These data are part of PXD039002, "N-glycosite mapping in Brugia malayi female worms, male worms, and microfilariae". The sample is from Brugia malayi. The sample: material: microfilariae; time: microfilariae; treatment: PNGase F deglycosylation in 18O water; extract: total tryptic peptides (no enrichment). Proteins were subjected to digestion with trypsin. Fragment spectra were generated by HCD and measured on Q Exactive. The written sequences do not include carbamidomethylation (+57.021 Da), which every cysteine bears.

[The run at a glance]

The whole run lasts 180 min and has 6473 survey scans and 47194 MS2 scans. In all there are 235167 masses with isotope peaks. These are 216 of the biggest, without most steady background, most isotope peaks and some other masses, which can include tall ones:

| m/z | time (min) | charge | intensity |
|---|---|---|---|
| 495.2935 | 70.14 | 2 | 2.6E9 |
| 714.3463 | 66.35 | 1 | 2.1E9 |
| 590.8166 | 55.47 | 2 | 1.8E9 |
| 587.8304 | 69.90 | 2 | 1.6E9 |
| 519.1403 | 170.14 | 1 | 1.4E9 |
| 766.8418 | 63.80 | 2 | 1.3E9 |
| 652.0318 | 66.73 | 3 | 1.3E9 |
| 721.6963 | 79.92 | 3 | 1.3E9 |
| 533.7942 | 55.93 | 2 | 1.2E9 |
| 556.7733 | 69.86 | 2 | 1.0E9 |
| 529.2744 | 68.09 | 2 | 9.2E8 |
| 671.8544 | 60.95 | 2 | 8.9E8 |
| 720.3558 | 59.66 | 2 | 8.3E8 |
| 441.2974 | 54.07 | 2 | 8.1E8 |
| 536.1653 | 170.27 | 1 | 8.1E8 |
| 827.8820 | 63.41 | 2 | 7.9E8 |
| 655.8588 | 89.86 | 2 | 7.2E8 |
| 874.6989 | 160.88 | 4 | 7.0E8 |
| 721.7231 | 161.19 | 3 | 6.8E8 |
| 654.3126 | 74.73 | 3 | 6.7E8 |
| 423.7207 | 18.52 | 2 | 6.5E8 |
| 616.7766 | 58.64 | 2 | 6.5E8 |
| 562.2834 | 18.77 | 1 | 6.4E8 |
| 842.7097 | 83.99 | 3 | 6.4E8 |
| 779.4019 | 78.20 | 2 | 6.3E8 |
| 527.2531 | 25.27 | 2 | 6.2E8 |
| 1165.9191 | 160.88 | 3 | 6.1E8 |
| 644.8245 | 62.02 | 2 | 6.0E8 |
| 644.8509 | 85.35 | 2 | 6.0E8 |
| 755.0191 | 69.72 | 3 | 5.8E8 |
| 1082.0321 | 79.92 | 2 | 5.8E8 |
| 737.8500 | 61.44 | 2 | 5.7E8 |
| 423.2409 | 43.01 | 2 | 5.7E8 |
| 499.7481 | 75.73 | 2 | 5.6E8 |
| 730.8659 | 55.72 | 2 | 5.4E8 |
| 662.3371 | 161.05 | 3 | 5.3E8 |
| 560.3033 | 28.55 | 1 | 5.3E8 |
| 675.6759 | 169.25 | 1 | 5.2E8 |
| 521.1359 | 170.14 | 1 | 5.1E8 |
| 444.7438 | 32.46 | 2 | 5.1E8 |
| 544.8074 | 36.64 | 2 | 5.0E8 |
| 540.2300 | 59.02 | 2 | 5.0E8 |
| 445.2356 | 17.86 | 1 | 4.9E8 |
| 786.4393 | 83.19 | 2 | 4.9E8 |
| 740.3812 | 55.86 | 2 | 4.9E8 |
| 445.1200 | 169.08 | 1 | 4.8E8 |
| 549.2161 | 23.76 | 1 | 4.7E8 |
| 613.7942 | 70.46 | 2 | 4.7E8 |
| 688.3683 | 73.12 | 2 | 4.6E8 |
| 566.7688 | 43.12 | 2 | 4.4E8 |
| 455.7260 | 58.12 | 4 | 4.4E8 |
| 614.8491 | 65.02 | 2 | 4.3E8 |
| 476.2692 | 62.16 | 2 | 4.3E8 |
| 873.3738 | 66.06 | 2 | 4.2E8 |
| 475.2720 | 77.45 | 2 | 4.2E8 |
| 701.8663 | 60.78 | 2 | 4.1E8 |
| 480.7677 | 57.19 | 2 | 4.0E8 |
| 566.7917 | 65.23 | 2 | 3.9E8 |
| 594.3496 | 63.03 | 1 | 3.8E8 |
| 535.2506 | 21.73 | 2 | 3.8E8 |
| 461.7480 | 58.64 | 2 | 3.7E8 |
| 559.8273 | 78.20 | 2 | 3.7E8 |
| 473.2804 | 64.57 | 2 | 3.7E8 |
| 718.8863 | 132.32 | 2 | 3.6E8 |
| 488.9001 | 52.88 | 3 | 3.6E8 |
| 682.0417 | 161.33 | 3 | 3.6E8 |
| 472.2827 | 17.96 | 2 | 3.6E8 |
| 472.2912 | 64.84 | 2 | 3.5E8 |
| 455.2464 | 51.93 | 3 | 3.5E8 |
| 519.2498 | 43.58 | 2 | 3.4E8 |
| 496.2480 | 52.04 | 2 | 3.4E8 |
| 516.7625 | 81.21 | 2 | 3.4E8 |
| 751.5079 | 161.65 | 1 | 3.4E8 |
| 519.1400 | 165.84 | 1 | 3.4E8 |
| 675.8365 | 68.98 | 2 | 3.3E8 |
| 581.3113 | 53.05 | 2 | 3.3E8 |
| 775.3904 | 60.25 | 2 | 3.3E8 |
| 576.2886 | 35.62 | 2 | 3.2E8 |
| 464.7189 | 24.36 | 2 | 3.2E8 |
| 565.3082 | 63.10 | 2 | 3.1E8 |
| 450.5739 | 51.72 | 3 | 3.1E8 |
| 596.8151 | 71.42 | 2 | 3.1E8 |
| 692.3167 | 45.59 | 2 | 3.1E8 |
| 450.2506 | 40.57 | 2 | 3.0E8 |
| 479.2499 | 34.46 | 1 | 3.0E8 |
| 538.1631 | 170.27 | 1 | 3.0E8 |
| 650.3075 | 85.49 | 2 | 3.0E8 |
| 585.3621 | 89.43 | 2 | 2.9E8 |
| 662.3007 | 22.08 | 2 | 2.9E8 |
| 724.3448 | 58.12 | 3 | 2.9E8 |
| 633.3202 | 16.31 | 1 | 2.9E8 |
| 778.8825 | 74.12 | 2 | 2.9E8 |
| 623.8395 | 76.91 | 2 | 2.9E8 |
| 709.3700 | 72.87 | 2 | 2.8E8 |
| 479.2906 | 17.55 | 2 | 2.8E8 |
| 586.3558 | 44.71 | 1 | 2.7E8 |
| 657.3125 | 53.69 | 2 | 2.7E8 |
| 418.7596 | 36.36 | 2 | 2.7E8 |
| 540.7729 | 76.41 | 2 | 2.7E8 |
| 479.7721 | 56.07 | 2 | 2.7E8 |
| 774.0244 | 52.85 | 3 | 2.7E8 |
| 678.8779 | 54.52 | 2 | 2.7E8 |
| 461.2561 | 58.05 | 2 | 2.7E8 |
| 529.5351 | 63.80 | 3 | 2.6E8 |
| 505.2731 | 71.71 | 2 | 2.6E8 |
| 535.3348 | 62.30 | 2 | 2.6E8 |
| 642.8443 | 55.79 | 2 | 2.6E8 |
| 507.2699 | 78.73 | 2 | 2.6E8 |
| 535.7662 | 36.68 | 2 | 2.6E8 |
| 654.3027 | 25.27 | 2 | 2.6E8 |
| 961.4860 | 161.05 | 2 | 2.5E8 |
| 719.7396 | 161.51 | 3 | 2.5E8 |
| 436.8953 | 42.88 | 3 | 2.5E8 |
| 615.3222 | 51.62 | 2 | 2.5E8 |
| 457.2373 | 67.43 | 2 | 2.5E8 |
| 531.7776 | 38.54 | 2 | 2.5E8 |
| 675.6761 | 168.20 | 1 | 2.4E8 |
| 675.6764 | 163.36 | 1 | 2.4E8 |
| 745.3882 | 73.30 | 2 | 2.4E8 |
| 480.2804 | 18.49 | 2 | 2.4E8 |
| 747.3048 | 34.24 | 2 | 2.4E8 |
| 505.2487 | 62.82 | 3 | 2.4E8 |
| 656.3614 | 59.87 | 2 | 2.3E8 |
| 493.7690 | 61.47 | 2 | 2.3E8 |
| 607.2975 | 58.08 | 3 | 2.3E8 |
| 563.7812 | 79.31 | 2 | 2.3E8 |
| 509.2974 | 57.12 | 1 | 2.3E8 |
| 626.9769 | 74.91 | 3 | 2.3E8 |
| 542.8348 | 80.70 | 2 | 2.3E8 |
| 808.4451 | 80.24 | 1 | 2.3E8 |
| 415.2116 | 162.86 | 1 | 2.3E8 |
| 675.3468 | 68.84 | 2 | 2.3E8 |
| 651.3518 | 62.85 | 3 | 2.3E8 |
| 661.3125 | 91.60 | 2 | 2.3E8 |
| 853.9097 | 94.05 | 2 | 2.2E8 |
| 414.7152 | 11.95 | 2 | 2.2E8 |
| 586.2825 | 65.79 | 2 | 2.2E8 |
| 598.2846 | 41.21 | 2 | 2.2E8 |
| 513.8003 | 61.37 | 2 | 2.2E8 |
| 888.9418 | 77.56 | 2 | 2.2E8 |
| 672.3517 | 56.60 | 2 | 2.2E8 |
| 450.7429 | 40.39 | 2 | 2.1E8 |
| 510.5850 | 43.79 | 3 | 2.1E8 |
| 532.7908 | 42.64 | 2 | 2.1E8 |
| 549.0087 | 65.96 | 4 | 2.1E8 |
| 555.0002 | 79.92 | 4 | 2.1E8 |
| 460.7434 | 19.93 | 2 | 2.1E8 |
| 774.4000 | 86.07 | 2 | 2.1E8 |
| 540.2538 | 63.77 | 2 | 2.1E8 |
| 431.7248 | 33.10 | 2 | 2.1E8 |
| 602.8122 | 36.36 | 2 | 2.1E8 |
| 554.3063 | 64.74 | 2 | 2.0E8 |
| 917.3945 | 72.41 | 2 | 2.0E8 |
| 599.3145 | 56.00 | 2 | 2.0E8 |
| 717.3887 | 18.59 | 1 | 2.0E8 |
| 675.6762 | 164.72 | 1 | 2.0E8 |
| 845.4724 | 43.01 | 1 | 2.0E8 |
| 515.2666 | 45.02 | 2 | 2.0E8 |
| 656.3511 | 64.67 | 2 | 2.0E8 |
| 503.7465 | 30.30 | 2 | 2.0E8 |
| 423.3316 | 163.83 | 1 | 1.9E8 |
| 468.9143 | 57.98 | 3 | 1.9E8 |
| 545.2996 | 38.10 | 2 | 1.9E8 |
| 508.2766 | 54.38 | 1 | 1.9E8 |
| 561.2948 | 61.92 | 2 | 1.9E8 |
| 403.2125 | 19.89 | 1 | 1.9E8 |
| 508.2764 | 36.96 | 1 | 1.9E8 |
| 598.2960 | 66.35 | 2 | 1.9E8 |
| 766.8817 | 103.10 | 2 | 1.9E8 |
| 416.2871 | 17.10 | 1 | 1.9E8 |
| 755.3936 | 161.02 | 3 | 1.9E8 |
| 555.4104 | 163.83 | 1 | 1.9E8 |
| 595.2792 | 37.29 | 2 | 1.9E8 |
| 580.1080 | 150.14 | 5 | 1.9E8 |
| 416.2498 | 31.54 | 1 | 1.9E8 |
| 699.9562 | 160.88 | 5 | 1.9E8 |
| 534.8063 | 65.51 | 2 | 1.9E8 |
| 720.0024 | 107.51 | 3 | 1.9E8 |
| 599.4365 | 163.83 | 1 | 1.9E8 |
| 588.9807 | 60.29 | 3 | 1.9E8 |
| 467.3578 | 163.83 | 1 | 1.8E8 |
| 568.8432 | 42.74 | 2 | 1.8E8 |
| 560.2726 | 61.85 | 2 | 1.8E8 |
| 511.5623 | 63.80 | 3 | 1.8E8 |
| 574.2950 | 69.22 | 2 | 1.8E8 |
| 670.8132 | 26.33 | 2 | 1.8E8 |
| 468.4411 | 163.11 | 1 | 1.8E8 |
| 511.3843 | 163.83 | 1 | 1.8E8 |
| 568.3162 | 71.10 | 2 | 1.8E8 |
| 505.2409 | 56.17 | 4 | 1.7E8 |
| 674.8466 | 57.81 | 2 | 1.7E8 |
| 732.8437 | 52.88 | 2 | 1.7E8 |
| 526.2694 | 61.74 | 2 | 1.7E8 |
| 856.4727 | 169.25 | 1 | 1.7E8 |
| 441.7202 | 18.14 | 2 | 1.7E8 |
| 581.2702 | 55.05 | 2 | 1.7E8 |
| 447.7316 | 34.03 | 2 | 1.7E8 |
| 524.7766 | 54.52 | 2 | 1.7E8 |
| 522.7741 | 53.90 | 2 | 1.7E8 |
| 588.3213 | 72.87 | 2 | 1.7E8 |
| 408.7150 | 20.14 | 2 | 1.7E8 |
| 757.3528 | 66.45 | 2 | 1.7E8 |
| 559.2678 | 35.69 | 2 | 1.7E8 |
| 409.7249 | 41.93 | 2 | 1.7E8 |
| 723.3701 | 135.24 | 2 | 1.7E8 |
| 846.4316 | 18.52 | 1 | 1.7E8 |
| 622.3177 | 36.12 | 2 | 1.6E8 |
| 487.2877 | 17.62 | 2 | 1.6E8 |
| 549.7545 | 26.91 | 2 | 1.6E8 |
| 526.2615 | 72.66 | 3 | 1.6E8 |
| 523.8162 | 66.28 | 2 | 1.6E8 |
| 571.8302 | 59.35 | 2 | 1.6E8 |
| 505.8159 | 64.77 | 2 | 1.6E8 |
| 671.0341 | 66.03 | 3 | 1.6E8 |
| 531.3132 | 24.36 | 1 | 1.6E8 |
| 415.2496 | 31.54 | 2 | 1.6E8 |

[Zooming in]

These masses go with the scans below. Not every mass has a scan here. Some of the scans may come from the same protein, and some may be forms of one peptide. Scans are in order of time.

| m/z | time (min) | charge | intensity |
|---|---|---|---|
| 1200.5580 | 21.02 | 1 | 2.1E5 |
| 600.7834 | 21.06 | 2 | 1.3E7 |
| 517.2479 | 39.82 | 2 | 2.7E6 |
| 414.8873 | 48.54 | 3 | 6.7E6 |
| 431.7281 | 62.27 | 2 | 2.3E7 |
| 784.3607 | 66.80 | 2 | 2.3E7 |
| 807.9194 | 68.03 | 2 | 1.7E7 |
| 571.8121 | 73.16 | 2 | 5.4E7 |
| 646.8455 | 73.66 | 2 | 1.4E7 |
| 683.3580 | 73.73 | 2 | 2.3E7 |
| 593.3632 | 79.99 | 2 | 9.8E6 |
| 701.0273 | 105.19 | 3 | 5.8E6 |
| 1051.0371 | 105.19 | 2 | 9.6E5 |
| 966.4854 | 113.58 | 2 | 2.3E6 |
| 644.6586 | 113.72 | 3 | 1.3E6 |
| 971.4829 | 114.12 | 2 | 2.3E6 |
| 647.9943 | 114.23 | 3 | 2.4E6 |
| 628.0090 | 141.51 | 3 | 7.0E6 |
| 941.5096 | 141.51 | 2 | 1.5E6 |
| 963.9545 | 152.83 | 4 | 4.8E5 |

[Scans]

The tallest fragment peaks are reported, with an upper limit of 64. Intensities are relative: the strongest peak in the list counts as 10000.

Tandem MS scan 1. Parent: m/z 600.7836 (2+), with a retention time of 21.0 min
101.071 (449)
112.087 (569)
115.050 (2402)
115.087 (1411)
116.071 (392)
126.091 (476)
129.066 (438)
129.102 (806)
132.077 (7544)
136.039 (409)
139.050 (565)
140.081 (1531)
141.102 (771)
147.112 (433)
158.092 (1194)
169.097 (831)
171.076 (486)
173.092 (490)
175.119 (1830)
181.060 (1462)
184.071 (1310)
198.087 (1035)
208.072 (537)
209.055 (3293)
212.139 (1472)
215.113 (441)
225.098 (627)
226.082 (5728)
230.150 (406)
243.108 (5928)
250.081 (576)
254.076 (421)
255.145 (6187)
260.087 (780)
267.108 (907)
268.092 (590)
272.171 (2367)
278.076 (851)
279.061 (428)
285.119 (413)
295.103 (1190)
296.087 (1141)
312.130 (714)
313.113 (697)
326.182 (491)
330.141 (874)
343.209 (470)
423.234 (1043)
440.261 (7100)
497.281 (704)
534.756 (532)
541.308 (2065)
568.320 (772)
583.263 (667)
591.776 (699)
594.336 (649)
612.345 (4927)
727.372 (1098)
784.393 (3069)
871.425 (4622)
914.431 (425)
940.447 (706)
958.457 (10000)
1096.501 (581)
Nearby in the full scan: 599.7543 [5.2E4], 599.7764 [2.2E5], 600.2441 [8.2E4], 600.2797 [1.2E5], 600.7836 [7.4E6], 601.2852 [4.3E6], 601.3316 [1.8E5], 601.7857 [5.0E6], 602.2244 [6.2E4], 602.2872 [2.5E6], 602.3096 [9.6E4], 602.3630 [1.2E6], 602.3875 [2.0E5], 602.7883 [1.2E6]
Annotation:
- y1 +R, 175.119
- y2 +P, 272.171
- y3 +A, 343.209
- y4 +P, 440.261
- y5 +T, 541.308
- y6 +A, 612.345
- y7 +D, 727.372
- y8 +G, 784.393
- y9 +S, 871.425
- y10 +S, 958.457
- b2 +NQ, 243.108
- b3 +S, 330.141
- y1-NH3, 158.092
- y2-NH3, 255.145
- y3-NH3, 326.182
- y4-NH3, 423.234
- y6-H2O, 594.336
- y10-H2O, 940.447
- y11-H2O++, 534.756
- b2-H2O, 225.098
- b2-NH3, 226.082
- b3-H2O, 312.130
- b3-NH3, 313.113
- a2, 215.113
- parent-H2O++, 591.776
- internal PA-CO, 141.102
- internal PA, 169.097
- internal AT, 173.092
- internal SGD, 260.087
- immonium Q, 101.071
- immonium R-NH3, 112.087
Call: NQSSGDATPAPR
Estimated probability: 0.99
Alternatives: none

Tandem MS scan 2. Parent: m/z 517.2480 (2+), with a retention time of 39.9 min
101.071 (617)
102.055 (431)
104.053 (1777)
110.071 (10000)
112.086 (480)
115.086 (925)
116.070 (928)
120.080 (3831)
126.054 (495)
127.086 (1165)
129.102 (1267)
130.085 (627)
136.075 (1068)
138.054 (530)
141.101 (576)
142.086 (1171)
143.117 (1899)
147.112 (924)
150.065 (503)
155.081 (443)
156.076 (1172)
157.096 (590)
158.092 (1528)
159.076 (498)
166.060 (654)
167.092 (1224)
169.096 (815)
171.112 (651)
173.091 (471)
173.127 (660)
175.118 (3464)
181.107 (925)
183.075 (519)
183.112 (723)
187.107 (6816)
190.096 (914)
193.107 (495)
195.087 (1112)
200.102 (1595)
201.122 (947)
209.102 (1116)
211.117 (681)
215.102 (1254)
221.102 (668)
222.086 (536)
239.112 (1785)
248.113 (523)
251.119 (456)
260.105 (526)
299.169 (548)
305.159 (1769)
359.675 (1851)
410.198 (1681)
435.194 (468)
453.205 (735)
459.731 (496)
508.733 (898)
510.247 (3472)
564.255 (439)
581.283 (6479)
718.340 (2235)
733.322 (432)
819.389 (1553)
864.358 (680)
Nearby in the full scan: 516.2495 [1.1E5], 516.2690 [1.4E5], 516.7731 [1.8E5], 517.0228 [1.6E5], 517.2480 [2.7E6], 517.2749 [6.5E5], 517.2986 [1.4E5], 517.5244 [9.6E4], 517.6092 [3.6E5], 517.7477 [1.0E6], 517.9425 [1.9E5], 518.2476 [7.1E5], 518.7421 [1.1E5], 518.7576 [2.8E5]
Annotation:
- y1 +R, 175.118
- y4 +GMF, 510.247
- y5 +A, 581.283
- y6 +H, 718.340
- y6++, 359.675
- y7 +T, 819.389
- y7++, 410.198
- y8++ +V, 459.731
- b2 +DV, 215.102
- b4 +TH, 453.205
- y1-NH3, 158.092
- y2-NH3, 305.159
- y5-NH3, 564.255
- b4-H2O, 435.194
- a2, 187.107
- parent-NH3++, 508.733
- internal VT-CO, 173.127
- internal HA-CO, 181.107
- internal VT-H2O, 183.112
- internal VT, 201.122
- internal HA, 209.102
- internal TH-CO, 211.117
- internal TH-H2O, 221.102
- internal TH, 239.112
- internal AGM, 260.105
- immonium M, 104.053
- immonium H, 110.071
- immonium R-NH3, 112.086
- immonium F, 120.080
Call: DVTHAGMFR
Estimated probability: 0.99
Alternatives: none

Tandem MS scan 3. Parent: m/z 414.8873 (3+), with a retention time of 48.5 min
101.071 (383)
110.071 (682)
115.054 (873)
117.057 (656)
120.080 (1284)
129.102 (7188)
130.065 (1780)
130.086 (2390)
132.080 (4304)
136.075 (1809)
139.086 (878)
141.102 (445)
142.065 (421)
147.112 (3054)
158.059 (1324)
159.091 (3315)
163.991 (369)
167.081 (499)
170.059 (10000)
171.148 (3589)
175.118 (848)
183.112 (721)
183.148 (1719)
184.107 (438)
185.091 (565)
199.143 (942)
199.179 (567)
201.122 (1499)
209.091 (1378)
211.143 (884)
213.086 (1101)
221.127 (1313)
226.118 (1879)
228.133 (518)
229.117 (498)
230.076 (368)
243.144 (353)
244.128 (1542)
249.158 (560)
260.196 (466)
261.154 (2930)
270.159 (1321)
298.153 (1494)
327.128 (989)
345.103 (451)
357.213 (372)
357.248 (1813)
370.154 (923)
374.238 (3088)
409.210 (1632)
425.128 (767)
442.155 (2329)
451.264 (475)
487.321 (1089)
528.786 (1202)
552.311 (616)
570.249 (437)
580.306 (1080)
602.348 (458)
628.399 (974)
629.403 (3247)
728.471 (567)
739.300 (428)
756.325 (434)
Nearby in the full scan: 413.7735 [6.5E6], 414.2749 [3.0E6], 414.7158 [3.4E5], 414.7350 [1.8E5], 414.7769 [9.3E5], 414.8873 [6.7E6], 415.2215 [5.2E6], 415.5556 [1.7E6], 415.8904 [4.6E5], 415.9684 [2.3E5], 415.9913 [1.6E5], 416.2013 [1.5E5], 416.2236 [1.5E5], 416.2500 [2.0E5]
Annotation:
- y1 +K, 147.112
- y2 +N, 261.154
- y3 +L, 374.238
- y4 +L, 487.321
- y5 +D, 602.348
- y9++, 528.786
- b6, 756.325
- y1-H2O, 129.102
- y1-NH3, 130.086
- y2-H2O, 243.144
- y2-NH3, 244.128
- y3-NH3, 357.213
- b2-NH3, 298.153
- b6-NH3, 739.300
- b6-NH3++, 370.154
- parent-NH3+++, 409.210
- internal PDN, 327.128
- internal DND, 345.103
- internal PDND, 442.155
- immonium W, 159.091
Call: WKPDNDLLNK
Estimated probability: 0.99
Alternatives: none

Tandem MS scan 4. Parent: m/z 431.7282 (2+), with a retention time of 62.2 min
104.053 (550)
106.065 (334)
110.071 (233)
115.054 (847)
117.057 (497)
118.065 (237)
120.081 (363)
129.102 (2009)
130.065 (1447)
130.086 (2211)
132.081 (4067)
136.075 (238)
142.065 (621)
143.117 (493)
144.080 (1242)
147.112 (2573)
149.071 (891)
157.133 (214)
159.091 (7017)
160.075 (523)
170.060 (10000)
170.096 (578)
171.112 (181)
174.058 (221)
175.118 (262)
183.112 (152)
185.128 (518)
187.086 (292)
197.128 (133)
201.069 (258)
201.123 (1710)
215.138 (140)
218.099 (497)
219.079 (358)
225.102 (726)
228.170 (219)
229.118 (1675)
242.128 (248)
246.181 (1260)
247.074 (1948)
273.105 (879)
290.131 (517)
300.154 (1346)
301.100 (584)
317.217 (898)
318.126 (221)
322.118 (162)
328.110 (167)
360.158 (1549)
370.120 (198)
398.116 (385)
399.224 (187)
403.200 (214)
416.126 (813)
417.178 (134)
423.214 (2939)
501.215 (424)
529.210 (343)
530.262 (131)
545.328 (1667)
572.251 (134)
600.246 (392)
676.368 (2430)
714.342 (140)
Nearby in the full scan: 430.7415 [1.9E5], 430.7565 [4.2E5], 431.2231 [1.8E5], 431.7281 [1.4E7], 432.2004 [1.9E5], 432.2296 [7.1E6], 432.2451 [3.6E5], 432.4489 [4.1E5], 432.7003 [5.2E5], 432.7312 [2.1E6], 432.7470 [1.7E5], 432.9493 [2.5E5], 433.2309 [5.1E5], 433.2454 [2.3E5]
Annotation:
- y1 +K, 147.112
- y2 +V, 246.181
- y3 +A, 317.217
- y5 +DL, 545.328
- y6 +M, 676.368
- b2 +WM, 318.126
- y1-H2O, 129.102
- y1-NH3, 130.086
- y2-H2O, 228.170
- a2, 290.131
- parent-NH3++, 423.214
- internal DLA, 300.154
- internal MDL, 360.158
- internal DLAV, 399.224
- immonium M, 104.053
- immonium W, 159.091
Call: WMDLAVK
Estimated probability: 0.90
Alternatives: none

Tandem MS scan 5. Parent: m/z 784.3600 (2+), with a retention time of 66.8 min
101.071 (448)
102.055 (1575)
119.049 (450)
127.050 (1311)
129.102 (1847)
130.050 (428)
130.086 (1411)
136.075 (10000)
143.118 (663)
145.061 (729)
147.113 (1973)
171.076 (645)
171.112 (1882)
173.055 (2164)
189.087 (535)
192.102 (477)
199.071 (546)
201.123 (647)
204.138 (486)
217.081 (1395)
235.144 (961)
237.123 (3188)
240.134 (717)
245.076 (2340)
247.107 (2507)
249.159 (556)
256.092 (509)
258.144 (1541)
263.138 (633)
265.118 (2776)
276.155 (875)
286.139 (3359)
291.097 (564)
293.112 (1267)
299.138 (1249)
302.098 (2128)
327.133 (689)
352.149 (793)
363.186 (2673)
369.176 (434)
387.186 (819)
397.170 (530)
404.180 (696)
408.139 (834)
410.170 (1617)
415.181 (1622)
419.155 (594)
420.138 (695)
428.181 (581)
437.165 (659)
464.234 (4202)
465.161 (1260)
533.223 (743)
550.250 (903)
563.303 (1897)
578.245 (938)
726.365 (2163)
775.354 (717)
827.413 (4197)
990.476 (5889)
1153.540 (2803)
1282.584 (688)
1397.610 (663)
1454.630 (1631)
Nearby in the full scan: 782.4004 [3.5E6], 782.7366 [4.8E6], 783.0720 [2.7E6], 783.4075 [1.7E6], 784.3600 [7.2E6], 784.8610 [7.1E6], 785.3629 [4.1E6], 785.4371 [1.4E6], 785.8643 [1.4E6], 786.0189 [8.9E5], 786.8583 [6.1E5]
Annotation:
- y1 +K, 147.113
- y2 +E, 276.155
- y3 +S, 363.186
- y4 +T, 464.234
- y5 +V, 563.303
- y6 +Y, 726.365
- y7 +T, 827.413
- y8 +Y, 990.476
- y9 +Y, 1153.540
- y10 +E, 1282.584
- y11 +D, 1397.610
- y12 +G, 1454.630
- b2 +IG, 171.112
- b3 +D, 286.139
- b4 +E, 415.181
- b5 +Y, 578.245
- y1-H2O, 129.102
- y1-NH3, 130.086
- b4-H2O, 397.170
- a2, 143.118
- a3, 258.144
- a4, 387.186
- a5, 550.250
- parent-H2O++, 775.354
- internal GD-CO, 145.061
- internal TS-H2O, 171.076
- internal GD, 173.055
- internal TS, 189.087
- internal SE-H2O, 199.071
- internal VT, 201.123
- internal SE, 217.081
- internal YV-CO, 235.144
- internal YT-CO, 237.123
- internal DE, 245.076
- internal YT-H2O, 247.107
- internal YV, 263.138
- internal YT, 265.118
- internal EY, 293.112
- internal YY-CO, 299.138
- internal GDE, 302.098
- internal YY, 327.133
- internal DEY, 408.139
- internal YYT-H2O, 410.170
- internal YYT, 428.181
- internal GDEY, 465.161
- immonium E, 102.055
- immonium Y, 136.075
Call: IGDEYYTYVTSEK
Estimated probability: 0.99
Alternatives: none

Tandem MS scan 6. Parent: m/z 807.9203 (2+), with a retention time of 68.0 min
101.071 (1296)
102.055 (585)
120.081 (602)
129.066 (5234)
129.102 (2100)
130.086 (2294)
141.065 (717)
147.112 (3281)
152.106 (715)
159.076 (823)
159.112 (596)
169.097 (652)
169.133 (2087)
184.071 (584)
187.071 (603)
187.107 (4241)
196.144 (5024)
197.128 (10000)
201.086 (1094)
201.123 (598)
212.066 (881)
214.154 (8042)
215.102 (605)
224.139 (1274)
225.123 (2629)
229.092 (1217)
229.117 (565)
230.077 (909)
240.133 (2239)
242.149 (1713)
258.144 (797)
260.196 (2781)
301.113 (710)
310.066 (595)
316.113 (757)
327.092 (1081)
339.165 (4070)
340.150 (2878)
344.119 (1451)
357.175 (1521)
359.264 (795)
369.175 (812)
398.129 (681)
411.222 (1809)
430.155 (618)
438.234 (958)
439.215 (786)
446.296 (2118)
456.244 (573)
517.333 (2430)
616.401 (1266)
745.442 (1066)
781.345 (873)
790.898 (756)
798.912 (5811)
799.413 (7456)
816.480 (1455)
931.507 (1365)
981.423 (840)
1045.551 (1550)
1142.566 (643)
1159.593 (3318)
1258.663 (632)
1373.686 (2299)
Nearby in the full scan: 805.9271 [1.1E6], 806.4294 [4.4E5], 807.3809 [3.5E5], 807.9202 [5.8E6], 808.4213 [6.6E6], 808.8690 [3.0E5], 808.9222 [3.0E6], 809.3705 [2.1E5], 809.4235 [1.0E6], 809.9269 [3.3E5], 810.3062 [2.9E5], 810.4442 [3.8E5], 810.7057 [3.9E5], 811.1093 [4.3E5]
Annotation:
- y1 +K, 147.112
- y2 +I, 260.196
- y3 +V, 359.264
- y4 +S, 446.296
- y5 +A, 517.333
- y6 +V, 616.401
- y7 +E, 745.442
- y8 +A, 816.480
- y9 +D, 931.507
- y10 +N, 1045.551
- y11 +N, 1159.593
- y12 +V, 1258.663
- y13 +D, 1373.686
- b2 +QI, 242.149
- b3 +D, 357.175
- b4 +V, 456.244
- y1-H2O, 129.102
- y1-NH3, 130.086
- y11-NH3, 1142.566
- b2-H2O, 224.139
- b2-NH3, 225.123
- b3-H2O, 339.165
- b3-NH3, 340.150
- b4-H2O, 438.234
- b4-NH3, 439.215
- b7-H2O, 781.345
- b9-H2O, 981.423
- a1, 101.071
- a2, 214.154
- parent-H2O++, 798.912
- internal AS-H2O, 141.065
- internal AS, 159.076
- internal SV-CO, 159.112
- internal SV-H2O, 169.097
- internal DA, 187.071
- internal SV, 187.107
- internal AE, 201.086
- internal ID-CO, 201.123
- internal DV, 215.102
- internal NN, 229.092
- internal ID, 229.117
- internal ND, 230.077
- internal VAS-H2O, 240.133
- internal VAS, 258.144
- internal NDA, 301.113
- internal DAE, 316.113
- internal NND, 344.119
- internal NDAE, 430.155
- immonium E, 102.055
- parent-H2O++ isotope, 799.413
Call: QIDVNNDAEVASVIK
Estimated probability: 0.99
Alternatives: none

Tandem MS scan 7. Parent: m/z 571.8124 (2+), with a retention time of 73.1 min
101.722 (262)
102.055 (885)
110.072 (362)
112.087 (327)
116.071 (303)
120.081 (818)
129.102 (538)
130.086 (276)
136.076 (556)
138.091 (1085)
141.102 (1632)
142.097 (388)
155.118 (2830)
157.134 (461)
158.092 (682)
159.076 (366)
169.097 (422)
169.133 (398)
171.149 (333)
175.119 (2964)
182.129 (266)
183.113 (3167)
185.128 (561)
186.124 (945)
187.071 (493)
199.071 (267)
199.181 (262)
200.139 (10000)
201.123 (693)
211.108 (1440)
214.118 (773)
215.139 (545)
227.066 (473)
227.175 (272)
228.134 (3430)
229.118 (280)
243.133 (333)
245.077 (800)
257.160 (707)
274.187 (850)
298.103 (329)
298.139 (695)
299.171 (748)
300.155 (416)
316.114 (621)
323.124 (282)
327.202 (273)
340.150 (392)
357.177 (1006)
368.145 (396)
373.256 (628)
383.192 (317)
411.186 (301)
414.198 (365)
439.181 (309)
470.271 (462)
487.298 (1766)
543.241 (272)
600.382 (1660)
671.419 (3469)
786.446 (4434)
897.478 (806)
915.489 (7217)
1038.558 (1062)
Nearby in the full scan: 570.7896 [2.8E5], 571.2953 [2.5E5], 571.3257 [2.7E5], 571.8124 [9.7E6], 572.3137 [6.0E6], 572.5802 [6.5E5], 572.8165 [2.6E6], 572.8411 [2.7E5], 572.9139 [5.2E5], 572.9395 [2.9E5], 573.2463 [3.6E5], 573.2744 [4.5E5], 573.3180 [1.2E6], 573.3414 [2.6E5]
Annotation:
- y1 +R, 175.119
- y2 +V, 274.187
- y3 +V, 373.256
- y4 +N, 487.298
- y5 +L, 600.382
- y6 +A, 671.419
- y7 +D, 786.446
- y8 +E, 915.489
- b2 +NL, 228.134
- b3 +E, 357.177
- b5 +DA, 543.241
- y1-NH3, 158.092
- y2-NH3, 257.160
- y4-NH3, 470.271
- y8-H2O, 897.478
- b2-NH3, 211.108
- b3-NH3, 340.150
- a2, 200.139
- internal AL-CO, 157.134
- internal DA-CO, 159.076
- internal AL, 185.128
- internal NV-CO, 186.124
- internal DA, 187.071
- internal NV, 214.118
- internal LE-CO, 215.139
- internal ED-H2O, 227.066
- internal LE, 243.133
- internal ED, 245.077
- internal EDA-H2O, 298.103
- internal ALN, 299.171
- internal DAL, 300.155
- internal EDA, 316.114
- internal LNV, 327.202
- internal DALN, 414.198
- immonium E, 102.055
- immonium R-NH3, 112.087
Call: NLEDALNVVR
Estimated probability: 0.99
Alternatives: none

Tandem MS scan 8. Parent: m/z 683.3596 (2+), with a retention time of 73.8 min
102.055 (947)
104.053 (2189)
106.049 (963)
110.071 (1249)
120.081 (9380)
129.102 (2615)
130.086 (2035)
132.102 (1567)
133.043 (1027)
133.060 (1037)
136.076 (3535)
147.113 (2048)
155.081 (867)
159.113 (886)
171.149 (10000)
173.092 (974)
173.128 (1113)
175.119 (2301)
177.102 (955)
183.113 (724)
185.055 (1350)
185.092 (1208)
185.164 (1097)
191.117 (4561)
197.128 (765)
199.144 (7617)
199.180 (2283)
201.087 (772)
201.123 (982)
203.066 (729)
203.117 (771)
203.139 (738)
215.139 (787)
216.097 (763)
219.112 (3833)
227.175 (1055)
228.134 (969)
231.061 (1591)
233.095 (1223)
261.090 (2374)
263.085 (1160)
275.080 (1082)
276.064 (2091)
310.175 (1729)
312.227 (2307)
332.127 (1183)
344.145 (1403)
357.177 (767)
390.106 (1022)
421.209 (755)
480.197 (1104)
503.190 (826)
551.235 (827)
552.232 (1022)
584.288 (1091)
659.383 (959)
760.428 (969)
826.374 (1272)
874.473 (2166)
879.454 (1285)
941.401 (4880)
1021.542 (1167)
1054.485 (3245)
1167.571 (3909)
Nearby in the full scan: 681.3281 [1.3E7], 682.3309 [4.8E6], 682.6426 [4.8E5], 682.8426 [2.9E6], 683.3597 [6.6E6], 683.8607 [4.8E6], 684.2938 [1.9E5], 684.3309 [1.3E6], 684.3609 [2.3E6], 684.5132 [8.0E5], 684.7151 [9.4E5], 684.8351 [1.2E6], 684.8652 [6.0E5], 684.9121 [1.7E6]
Annotation:
- y1 +K, 147.113
- y2 +Y, 310.175
- y6, 826.374
- y7 +D, 941.401
- y8 +L, 1054.485
- y9 +L, 1167.571
- y9++, 584.288
- b2 +VV, 199.144
- b3 +L, 312.227
- y1-H2O, 129.102
- y1-NH3, 130.086
- y3-H2O, 421.209
- a2, 171.149
- internal NLE, 357.177
- internal DCN, 390.106
- internal LDCN, 503.190
- immonium E, 102.055
- immonium C(cam), 133.043
- immonium Y, 136.076
Call: VVLLDCNLEYK
Estimated probability: 0.99
Alternatives: none
Probable second peptide in the scan: DDLFNTNASIVR, charge 2, m/z 682.84; its peaks: y1 175.119, b2 231.061, b3 344.145, y6 659.383, y7 760.428, y8 874.473, y9 1021.542

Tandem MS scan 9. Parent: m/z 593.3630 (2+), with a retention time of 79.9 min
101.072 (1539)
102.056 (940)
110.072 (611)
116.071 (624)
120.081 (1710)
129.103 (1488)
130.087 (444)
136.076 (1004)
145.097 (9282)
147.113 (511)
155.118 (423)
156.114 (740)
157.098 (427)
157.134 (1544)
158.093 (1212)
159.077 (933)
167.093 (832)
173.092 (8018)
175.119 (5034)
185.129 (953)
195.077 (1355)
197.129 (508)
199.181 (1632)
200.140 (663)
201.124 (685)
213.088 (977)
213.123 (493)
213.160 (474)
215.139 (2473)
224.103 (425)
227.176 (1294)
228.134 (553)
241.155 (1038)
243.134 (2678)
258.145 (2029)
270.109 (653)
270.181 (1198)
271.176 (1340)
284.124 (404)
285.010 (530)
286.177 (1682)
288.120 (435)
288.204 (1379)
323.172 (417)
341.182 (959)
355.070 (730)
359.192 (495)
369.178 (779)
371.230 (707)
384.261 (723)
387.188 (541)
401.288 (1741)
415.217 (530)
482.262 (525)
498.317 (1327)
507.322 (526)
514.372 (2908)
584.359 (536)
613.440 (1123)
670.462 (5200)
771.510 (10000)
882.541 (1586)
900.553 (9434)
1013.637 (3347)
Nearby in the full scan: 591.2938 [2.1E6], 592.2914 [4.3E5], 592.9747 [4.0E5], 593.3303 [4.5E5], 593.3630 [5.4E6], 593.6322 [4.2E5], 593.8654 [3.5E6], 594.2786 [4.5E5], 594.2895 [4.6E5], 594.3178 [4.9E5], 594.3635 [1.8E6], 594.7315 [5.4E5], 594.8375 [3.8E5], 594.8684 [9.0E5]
Annotation:
- y1 +R, 175.119
- y2 +L, 288.204
- y3 +L, 401.288
- y4 +L, 514.372
- y5 +V, 613.440
- y6 +G, 670.462
- y7 +T, 771.510
- y8 +E, 900.553
- y9 +I, 1013.637
- y9++, 507.322
- b2 +TA, 173.092
- b3 +I, 286.177
- b4 +E, 415.217
- y1-NH3, 158.093
- y2-NH3, 271.176
- y3-NH3, 384.261
- y8-H2O, 882.541
- y9-H2O++, 498.317
- a2, 145.097
- parent-H2O++, 584.359
- internal GV-CO, 129.103
- internal GV, 157.098
- internal AI-CO, 157.134
- internal TG, 159.077
- internal AI, 185.129
- internal LL-CO, 199.181
- internal VL, 213.160
- internal IE-CO, 215.139
- internal LL, 227.176
- internal IE, 243.134
- internal TGV, 258.145
- internal ETG-H2O, 270.109
- internal GVL, 270.181
- internal ETG, 288.120
- internal TGVL, 371.230
- internal ETGV, 387.188
- immonium E, 102.056
Call: TAIETGVLLLR
Estimated probability: 0.99
Alternatives: none

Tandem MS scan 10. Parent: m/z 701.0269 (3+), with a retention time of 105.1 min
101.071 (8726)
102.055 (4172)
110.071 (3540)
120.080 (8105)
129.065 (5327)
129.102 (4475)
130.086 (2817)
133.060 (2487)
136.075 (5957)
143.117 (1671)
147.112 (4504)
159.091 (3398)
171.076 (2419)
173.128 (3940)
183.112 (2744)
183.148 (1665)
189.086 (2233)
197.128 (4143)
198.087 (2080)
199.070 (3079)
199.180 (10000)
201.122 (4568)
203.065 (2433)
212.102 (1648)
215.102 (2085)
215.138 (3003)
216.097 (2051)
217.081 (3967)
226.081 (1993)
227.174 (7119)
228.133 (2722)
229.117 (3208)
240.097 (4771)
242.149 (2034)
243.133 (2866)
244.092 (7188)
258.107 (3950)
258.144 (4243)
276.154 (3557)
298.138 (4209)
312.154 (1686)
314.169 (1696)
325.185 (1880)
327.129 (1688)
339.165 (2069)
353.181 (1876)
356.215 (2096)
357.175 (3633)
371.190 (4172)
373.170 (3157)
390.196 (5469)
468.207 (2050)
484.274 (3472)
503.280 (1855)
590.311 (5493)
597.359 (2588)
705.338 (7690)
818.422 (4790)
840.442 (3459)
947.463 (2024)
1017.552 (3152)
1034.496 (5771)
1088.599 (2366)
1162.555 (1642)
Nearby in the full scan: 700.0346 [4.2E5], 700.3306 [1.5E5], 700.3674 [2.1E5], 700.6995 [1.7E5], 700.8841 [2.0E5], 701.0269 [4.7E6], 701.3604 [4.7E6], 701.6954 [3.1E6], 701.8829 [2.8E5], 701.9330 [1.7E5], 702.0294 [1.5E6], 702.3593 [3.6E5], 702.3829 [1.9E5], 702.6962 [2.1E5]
Annotation:
- y1 +K, 147.112
- y2 +E, 276.154
- y3 +N, 390.196
- y4 +L, 503.280
- y5 +S, 590.311
- y6 +D, 705.338
- y7 +I, 818.422
- y8 +E, 947.463
- y9 +S, 1034.496
- y10 +Q, 1162.555
- b2 +IL, 227.174
- b3 +E, 356.215
- b4 +Q, 484.274
- b5 +I, 597.359
- b7 +DQ, 840.442
- y1-H2O, 129.102
- y1-NH3, 130.086
- y2-H2O, 258.144
- y3-NH3, 373.170
- a2, 199.180
- internal LEQ-H2O, 353.181
- internal QID, 357.175
- internal LEQ, 371.190
- immonium Q, 101.071
- immonium E, 102.055
Call: ILEQIDQVQSEIDSLNEK
Estimated probability: 0.99
Alternatives: none

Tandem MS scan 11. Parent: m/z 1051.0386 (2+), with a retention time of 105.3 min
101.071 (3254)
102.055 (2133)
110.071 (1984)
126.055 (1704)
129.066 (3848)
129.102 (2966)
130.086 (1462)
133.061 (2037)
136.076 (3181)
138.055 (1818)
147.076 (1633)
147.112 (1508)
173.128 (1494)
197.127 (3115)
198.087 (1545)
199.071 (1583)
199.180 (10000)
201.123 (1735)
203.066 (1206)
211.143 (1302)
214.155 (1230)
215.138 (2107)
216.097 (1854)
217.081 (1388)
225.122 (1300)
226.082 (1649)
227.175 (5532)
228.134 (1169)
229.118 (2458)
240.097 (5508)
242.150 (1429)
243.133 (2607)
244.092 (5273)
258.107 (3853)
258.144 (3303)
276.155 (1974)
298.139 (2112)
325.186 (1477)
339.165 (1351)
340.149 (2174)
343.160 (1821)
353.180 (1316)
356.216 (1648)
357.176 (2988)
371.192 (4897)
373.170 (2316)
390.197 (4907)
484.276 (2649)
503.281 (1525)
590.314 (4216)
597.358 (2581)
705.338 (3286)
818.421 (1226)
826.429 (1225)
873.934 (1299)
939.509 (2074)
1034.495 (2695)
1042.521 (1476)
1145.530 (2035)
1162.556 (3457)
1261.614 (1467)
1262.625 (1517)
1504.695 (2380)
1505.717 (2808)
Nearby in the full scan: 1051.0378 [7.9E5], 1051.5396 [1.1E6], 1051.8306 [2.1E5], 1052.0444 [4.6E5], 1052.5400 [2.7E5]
The same neutral mass as scan 10, at another charge and at about the same time. The peaks in common include that scan's y2, y3, y4, y5, y6, y7, y9 and y10.
Annotation:
- y1 +K, 147.112
- y2 +E, 276.155
- y3 +N, 390.197
- y4 +L, 503.281
- y5 +S, 590.314
- y6 +D, 705.338
- y7 +I, 818.421
- y9 +SE, 1034.495
- y10 +Q, 1162.556
- y11 +V, 1261.614
- y13 +DQ, 1504.695
- b2 +IL, 227.175
- b3 +E, 356.216
- b4 +Q, 484.276
- b5 +I, 597.358
- b8 +DQV, 939.509
- y1-H2O, 129.102
- y1-NH3, 130.086
- y2-H2O, 258.144
- y3-NH3, 373.170
- y10-NH3, 1145.530
- a2, 199.180
- parent-NH3++, 1042.521
- internal SL-CO, 173.128
- internal QS-H2O, 198.087
- internal SE-H2O, 199.071
- internal SL, 201.123
- internal DS, 203.066
- internal QI-CO, 214.155
- internal LE-CO, 215.138
- internal QS, 216.097
- internal SE, 217.081
- internal LE-H2O, 225.122
- internal QV, 228.134
- internal ID, 229.118
- internal EQ-H2O, 240.097
- internal QI, 242.150
- internal LE, 243.133
- internal DQ, 244.092
- internal EQ, 258.107
- internal DQV, 343.160
- internal LEQ-H2O, 353.180
- internal QID, 357.176
- internal LEQ, 371.192
- immonium Q, 101.071
- immonium E, 102.055
- y11 isotope, 1262.625
Call: ILEQIDQVQSEIDSLNEK
Estimated probability: 0.99
Alternatives: none

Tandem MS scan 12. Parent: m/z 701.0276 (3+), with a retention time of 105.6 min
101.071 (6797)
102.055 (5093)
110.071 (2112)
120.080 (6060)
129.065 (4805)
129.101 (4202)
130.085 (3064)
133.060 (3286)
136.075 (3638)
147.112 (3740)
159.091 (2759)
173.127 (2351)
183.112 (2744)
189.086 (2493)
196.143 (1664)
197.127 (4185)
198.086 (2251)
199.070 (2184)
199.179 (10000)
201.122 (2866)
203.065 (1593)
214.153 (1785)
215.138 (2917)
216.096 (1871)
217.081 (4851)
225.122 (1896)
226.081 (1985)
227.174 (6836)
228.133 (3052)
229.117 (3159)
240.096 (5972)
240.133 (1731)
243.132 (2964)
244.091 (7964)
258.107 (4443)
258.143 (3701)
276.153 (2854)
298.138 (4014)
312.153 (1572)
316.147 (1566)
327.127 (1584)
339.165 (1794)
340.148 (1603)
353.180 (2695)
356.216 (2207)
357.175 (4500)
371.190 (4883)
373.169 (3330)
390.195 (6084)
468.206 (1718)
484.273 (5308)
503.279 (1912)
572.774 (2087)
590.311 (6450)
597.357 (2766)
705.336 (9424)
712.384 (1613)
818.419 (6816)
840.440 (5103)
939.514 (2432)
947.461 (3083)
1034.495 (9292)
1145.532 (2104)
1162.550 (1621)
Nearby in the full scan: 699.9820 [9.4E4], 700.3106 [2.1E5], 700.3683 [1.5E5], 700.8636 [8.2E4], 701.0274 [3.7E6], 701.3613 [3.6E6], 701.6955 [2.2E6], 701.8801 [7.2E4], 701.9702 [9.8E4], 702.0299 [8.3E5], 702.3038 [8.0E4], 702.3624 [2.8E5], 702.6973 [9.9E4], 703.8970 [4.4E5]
Same neutral mass as scan 11, in a different charge state and at about the same time. Shared peaks include that scan's y2, y3, y4, y5, y6, y7, y9 and y10.
Annotation:
- y1 +K, 147.112
- y2 +E, 276.153
- y3 +N, 390.195
- y4 +L, 503.279
- y5 +S, 590.311
- y6 +D, 705.336
- y7 +I, 818.419
- y8 +E, 947.461
- y9 +S, 1034.495
- y10 +Q, 1162.550
- b2 +IL, 227.174
- b3 +E, 356.216
- b4 +Q, 484.273
- b5 +I, 597.357
- b6 +D, 712.384
- b7 +Q, 840.440
- b8 +V, 939.514
- y1-H2O, 129.101
- y1-NH3, 130.085
- y2-H2O, 258.143
- y3-NH3, 373.169
- y10-NH3, 1145.532
- y10-H2O++, 572.774
- a2, 199.179
- internal SL-CO, 173.127
- internal SL-H2O, 183.112
- internal SE-CO, 189.086
- internal QS-H2O, 198.086
- internal SE-H2O, 199.070
- internal SL, 201.122
- internal DS, 203.065
- internal LE-CO, 215.138
- internal QS, 216.096
- internal SE, 217.081
- internal LE-H2O, 225.122
- internal QV, 228.133
- internal ID, 229.117
- internal EQ-H2O, 240.096
- internal LE, 243.132
- internal DQ, 244.091
- internal EQ, 258.107
- internal IDS-H2O, 298.138
- internal IDS, 316.147
- internal LEQ-H2O, 353.180
- internal QID, 357.175
- internal LEQ, 371.190
- immonium Q, 101.071
- immonium E, 102.055
Call: ILEQIDQVQSEIDSLNEK
Estimated probability: 0.99
Alternatives: none

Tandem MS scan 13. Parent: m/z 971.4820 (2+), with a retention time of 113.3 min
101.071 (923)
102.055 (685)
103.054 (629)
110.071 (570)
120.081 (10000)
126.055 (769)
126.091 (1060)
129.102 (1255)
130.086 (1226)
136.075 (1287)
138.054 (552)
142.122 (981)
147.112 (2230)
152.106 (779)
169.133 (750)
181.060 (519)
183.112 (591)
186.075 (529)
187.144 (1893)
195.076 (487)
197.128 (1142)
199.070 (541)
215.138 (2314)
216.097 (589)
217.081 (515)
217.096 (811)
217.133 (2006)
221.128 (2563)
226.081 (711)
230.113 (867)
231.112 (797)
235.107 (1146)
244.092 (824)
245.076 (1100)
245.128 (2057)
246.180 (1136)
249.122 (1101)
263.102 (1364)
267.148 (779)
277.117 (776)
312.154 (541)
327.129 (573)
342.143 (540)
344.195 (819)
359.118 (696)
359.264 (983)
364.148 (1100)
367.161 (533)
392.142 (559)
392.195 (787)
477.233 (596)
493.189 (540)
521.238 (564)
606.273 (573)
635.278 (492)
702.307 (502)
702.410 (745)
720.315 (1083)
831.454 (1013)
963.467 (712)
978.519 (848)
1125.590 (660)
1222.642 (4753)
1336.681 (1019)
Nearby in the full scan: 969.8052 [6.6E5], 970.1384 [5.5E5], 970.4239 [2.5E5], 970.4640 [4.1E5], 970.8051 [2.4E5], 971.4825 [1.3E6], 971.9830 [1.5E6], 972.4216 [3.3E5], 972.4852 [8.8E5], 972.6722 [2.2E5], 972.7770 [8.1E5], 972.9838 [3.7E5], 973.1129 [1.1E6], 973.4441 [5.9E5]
Annotation:
- y1 +K, 147.112
- y2 +V, 246.180
- y3 +L, 359.264
- y6 +NTQ, 702.410
- y7 +E, 831.454
- y8 +F, 978.519
- y9 +F, 1125.590
- y10 +P, 1222.642
- y11 +N, 1336.681
- b2 +LT, 215.138
- b4 +FD, 477.233
- b5 +E, 606.273
- b6 +N, 720.315
- y1-H2O, 129.102
- y1-NH3, 130.086
- b2-H2O, 197.128
- b3-H2O, 344.195
- b6-H2O, 702.307
- a2, 187.144
- internal NT, 216.097
- internal DE-CO, 217.081
- internal PF-CO, 217.133
- internal TF-CO, 221.128
- internal EN-H2O, 226.081
- internal TQ, 230.113
- internal TF-H2O, 231.112
- internal FD-CO, 235.107
- internal EN, 244.092
- internal DE, 245.076
- internal PF, 245.128
- internal TF, 249.122
- internal FD, 263.102
- internal FE, 277.117
- internal DEN, 359.118
- internal TFD, 364.148
- internal FDE, 392.142
- internal PFF, 392.195
- internal TFDE, 493.189
- internal PFFE, 521.238
- internal PFFEN, 635.278
- immonium Q, 101.071
- immonium E, 102.055
- immonium F, 120.081
Call: LTFDENPFFENTQLVK
Estimated probability: 0.99
Alternatives: none

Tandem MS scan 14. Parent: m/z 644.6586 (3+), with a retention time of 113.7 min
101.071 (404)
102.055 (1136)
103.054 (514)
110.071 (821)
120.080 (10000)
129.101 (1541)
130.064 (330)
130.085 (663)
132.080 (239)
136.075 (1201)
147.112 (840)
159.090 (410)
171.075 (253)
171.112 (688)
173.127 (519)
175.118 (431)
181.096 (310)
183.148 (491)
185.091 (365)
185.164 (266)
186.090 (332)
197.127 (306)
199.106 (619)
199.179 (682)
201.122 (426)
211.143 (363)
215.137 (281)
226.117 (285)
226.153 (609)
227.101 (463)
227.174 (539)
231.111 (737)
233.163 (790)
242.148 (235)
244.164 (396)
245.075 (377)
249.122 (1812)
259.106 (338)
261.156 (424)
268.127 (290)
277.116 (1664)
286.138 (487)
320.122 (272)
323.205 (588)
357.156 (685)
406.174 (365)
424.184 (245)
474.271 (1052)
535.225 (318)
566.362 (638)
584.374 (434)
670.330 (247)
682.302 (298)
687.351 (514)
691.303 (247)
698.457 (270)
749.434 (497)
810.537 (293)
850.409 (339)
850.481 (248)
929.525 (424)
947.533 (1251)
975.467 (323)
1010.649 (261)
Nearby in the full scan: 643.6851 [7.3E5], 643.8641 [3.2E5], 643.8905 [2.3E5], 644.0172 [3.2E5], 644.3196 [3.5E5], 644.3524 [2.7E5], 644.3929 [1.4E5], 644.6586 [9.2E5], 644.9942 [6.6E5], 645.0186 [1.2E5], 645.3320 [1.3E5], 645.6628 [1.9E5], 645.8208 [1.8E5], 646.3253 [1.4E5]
Annotation:
- y1 +K, 147.112
- y7, 749.434
- y8 +T, 850.481
- y9 +P, 947.533
- y9++, 474.271
- b2 +EF, 277.116
- b3 +F, 424.184
- y1-H2O, 129.101
- y1-NH3, 130.085
- y9-H2O, 929.525
- b2-H2O, 259.106
- b3-H2O, 406.174
- b6-H2O, 691.303
- a1, 102.055
- a2, 249.122
- internal LG, 171.112
- internal TV-CO, 173.127
- internal PT-H2O, 181.096
- internal PT, 199.106
- internal TV, 201.122
- internal EP, 227.101
- internal FL-CO, 233.163
- internal FL, 261.156
- internal LGD, 286.138
- internal GDF, 320.122
- immonium F, 120.080
Call: EFFLGDFEPTSTTTVIK
Estimated probability: 0.90
Alternatives: none

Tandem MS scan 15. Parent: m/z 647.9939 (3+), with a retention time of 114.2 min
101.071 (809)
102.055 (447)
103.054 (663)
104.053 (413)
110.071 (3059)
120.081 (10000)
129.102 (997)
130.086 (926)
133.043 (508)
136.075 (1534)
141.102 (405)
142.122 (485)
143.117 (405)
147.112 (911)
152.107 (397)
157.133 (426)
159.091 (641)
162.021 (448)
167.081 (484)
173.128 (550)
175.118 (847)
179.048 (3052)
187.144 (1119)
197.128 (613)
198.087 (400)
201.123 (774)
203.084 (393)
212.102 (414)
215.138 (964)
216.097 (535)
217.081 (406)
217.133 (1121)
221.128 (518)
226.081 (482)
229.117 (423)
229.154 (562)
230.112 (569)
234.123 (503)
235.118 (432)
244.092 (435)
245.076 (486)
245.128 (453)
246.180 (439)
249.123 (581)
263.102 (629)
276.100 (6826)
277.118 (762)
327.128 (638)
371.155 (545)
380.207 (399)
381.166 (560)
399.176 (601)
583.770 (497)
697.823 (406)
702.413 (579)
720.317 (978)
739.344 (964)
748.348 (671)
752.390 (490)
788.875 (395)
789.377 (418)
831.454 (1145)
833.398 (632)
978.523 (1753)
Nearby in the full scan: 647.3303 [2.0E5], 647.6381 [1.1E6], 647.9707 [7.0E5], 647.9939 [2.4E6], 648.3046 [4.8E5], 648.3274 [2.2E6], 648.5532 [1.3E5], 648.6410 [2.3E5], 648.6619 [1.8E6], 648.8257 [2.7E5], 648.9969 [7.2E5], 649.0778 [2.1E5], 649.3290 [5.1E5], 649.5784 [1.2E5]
The same neutral mass as scan 13, at another charge. Recurring here: that scan's b2, b6, y1, y2, y6, y7 and y8.
Annotation:
- y1 +K, 147.112
- y2 +V, 246.180
- y6, 702.413
- y7 +E, 831.454
- y8 +F, 978.523
- b2 +LT, 215.138
- b6, 720.317
- y1-H2O, 129.102
- y1-NH3, 130.086
- y2-NH3, 229.154
- b2-H2O, 197.128
- a2, 187.144
- immonium Q, 101.071
- immonium E, 102.055
- immonium F, 120.081
Call: LTFDENPFFENTQLVK
Estimated probability: 0.90
Alternatives: none

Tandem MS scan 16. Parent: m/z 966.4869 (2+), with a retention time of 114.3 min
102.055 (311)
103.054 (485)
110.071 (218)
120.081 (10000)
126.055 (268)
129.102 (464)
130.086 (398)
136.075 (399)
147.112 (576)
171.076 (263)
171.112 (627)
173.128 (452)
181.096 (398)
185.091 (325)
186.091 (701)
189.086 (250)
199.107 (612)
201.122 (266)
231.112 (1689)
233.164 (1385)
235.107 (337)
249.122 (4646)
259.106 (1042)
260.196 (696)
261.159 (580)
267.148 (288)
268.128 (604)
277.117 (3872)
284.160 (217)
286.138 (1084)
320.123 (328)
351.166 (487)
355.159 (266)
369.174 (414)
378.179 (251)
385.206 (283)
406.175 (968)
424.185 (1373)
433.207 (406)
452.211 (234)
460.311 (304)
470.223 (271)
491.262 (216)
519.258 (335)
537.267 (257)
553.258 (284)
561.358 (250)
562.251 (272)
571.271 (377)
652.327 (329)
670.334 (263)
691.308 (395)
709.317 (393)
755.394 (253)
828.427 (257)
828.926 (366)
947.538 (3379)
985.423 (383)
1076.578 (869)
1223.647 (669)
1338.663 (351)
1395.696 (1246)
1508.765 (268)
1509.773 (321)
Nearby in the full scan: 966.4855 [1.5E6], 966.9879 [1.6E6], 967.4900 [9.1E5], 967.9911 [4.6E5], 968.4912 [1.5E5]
Same neutral mass as scan 14, in a different charge state. Recurring here: that scan's b2, b3, y1 and y9.
Annotation:
- y1 +K, 147.112
- y2 +I, 260.196
- y4 +TV, 460.311
- y5 +T, 561.358
- y9, 947.538
- y10 +E, 1076.578
- y11 +F, 1223.647
- y12 +D, 1338.663
- y13 +G, 1395.696
- y14 +L, 1508.765
- y15++ +F, 828.427
- b2 +EF, 277.117
- b3 +F, 424.185
- b4 +L, 537.267
- b6 +GD, 709.317
- b8 +FE, 985.423
- y1-H2O, 129.102
- y1-NH3, 130.086
- b2-H2O, 259.106
- b3-H2O, 406.175
- b4-H2O, 519.258
- b6-H2O, 691.308
- a1, 102.055
- a2, 249.122
- internal TS-H2O, 171.076
- internal LG, 171.112
- internal TV-CO, 173.128
- internal PT-H2O, 181.096
- internal TS, 189.086
- internal PT, 199.107
- internal TV, 201.122
- internal FL-CO, 233.164
- internal FL, 261.159
- internal LGD, 286.138
- internal GDF, 320.123
- internal FLGD, 433.207
- immonium F, 120.081
- y15++ isotope, 828.926
- y14 isotope, 1509.773
Call: EFFLGDFEPTSTTTVIK
Estimated probability: 0.99
Alternatives: none

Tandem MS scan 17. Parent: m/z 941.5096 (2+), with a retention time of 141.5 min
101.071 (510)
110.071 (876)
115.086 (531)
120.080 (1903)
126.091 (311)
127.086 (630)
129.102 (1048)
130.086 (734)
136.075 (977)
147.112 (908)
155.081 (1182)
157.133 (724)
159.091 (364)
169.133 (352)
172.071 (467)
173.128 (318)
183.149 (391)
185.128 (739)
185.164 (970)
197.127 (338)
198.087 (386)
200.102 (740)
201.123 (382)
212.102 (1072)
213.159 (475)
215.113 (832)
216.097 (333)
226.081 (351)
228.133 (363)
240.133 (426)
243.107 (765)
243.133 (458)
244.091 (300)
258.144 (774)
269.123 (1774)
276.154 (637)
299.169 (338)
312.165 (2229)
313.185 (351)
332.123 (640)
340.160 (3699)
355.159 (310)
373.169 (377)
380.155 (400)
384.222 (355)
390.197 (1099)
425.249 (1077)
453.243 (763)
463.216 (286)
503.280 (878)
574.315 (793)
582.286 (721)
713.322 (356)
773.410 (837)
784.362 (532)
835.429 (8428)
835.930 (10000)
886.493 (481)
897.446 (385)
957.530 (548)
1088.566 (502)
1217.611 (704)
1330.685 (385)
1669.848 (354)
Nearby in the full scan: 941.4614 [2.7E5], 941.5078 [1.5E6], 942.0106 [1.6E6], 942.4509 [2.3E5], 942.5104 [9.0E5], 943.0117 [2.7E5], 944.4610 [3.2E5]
Annotation:
- y1 +K, 147.112
- y2 +E, 276.154
- y3 +N, 390.197
- y4 +L, 503.280
- y5 +A, 574.315
- y7 +AQ, 773.410
- y8 +L, 886.493
- y9 +A, 957.530
- y10 +M, 1088.566
- y11 +E, 1217.611
- y12 +I, 1330.685
- y17, 1669.848
- y17++, 835.429
- b2 +LV, 213.159
- y1-H2O, 129.102
- y1-NH3, 130.086
- y2-H2O, 258.144
- y3-NH3, 373.169
- a2, 185.164
- internal GGG, 172.071
- internal PGG, 212.102
- internal GGGA, 243.107
- internal PGGG, 269.123
- internal ALN, 299.169
- internal LAQ, 313.185
- internal EMA, 332.123
- internal PGGGA, 340.160
- internal ALAQ, 384.222
- internal PGGGAI, 453.243
- immonium Q, 101.071
- y17++ isotope, 835.930
Call: LVPGGGAIEMALAQALNEK
Estimated probability: 0.99
Alternatives: none

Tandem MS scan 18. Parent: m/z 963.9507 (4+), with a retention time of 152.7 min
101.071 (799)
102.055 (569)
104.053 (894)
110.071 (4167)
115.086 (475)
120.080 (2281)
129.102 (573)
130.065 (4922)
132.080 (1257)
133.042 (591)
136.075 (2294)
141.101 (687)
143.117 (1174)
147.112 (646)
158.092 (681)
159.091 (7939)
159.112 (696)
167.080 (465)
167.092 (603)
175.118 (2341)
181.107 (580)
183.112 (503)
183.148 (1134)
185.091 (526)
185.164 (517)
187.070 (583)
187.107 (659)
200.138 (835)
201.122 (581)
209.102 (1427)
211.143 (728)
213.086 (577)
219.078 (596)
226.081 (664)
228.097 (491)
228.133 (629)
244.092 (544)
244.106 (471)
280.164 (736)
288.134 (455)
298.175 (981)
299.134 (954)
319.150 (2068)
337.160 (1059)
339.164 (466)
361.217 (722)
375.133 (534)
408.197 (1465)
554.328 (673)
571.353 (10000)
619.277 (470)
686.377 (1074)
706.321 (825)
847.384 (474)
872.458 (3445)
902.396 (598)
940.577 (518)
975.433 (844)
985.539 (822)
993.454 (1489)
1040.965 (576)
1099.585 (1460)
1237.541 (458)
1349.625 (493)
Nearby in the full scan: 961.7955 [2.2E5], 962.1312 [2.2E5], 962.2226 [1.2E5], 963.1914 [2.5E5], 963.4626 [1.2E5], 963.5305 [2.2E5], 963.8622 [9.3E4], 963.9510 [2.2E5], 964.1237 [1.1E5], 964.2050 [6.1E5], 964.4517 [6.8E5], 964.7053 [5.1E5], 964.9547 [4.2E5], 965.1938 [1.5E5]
Annotation:
- y1 +R, 175.118
- y3 +SV, 361.217
- y5 +PL, 571.353
- y6 +D, 686.377
- y7 +W, 872.458
- y8 +I, 985.539
- y9 +N, 1099.585
- b2 +HA, 209.102
- b3 +Q, 337.160
- b4 +A, 408.197
- b7 +PSN, 706.321
- b9 +WT, 993.454
- b12 +WGI, 1349.625
- b19++, 1040.965
- y1-NH3, 158.092
- y5-NH3, 554.328
- b3-H2O, 319.150
- b6-NH3++, 288.134
- b9-H2O, 975.433
- a2, 181.107
- internal SV-CO, 159.112
- internal PS-H2O, 167.080
- internal LS-H2O, 183.112
- internal PL-CO, 183.148
- internal PS, 185.091
- internal AD, 187.070
- internal SV, 187.107
- internal LN-CO, 200.138
- internal LS, 201.122
- internal PL, 211.143
- internal DP, 213.086
- internal NE-H2O, 226.081
- internal LN, 228.133
- internal NE, 244.092
- internal WG, 244.106
- internal PLS-H2O, 280.164
- internal PLS, 298.175
- internal PSN, 299.134
- internal MNE, 375.133
- immonium Q, 101.071
- immonium E, 102.055
- immonium M, 104.053
- immonium H, 110.071
- immonium C(cam), 133.042
- immonium W, 159.091
Call: HAQAPSNWTWGIDGCTGQLADMNELNIWDPLSVR
Estimated probability: 0.90
Alternatives: none

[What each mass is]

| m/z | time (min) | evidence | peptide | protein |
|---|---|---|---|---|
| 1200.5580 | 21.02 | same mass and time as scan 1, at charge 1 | NQSSGDATPAPR | Bma-spr-2 |
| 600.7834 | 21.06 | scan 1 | NQSSGDATPAPR | Bma-spr-2 |
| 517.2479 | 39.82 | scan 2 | DVTHAGMFR | bma-cct-3 |
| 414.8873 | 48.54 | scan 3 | WKPDNDLLNK | Bma-spr-2 |
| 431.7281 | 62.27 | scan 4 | WMDLAVK | bma-cct-3 |
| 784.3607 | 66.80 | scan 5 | IGDEYYTYVTSEK | bma-cct-3 |
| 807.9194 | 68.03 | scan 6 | QIDVNNDAEVASVIK | bma-cct-3 |
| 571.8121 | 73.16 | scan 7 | NLEDALNVVR | bma-cct-3 |
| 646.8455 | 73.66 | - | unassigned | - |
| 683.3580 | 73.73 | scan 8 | VVLLDCNLEYK | bma-cct-3 |
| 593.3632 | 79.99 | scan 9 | TAIETGVLLLR | bma-cct-3 |
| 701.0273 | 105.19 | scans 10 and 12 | ILEQIDQVQSEIDSLNEK | Bma-spr-2 |
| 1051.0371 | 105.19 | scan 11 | ILEQIDQVQSEIDSLNEK | Bma-spr-2 |
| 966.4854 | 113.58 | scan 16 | EFFLGDFEPTSTTTVIK | Bma-spr-2 |
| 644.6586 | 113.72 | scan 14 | EFFLGDFEPTSTTTVIK | Bma-spr-2 |
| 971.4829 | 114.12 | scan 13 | LTFDENPFFENTQLVK | Bma-spr-2 |
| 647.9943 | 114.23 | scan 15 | LTFDENPFFENTQLVK | Bma-spr-2 |
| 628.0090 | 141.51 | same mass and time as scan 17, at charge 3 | LVPGGGAIEMALAQALNEK | bma-cct-3 |
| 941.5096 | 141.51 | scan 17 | LVPGGGAIEMALAQALNEK | bma-cct-3 |
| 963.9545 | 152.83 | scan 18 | HAQAPSNWTWGIDGCTGQLADMNELNIWDPLSVR | bma-cct-3 |

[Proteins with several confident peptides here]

- Scans 1, 3, 10, 11, 12, 13, 14, 15 and 16: 5 peptides of BMA-SPR-2 (Bma-spr-2, A0A0H5SBS3). These scans cover residues 32-49, 127-169 and 174-185 of its 252 residues.
- Scans 2, 4, 5, 6, 7, 8, 9, 17 and 18: 9 peptides of T-complex protein 1 subunit gamma (bma-cct-3, A0A0K0IYP4). These scans cover residues 147-161, 172-178, 227-235, 242-252, 359-371, 393-402, 410-428, 473-506 and 512-522 of its 547 residues.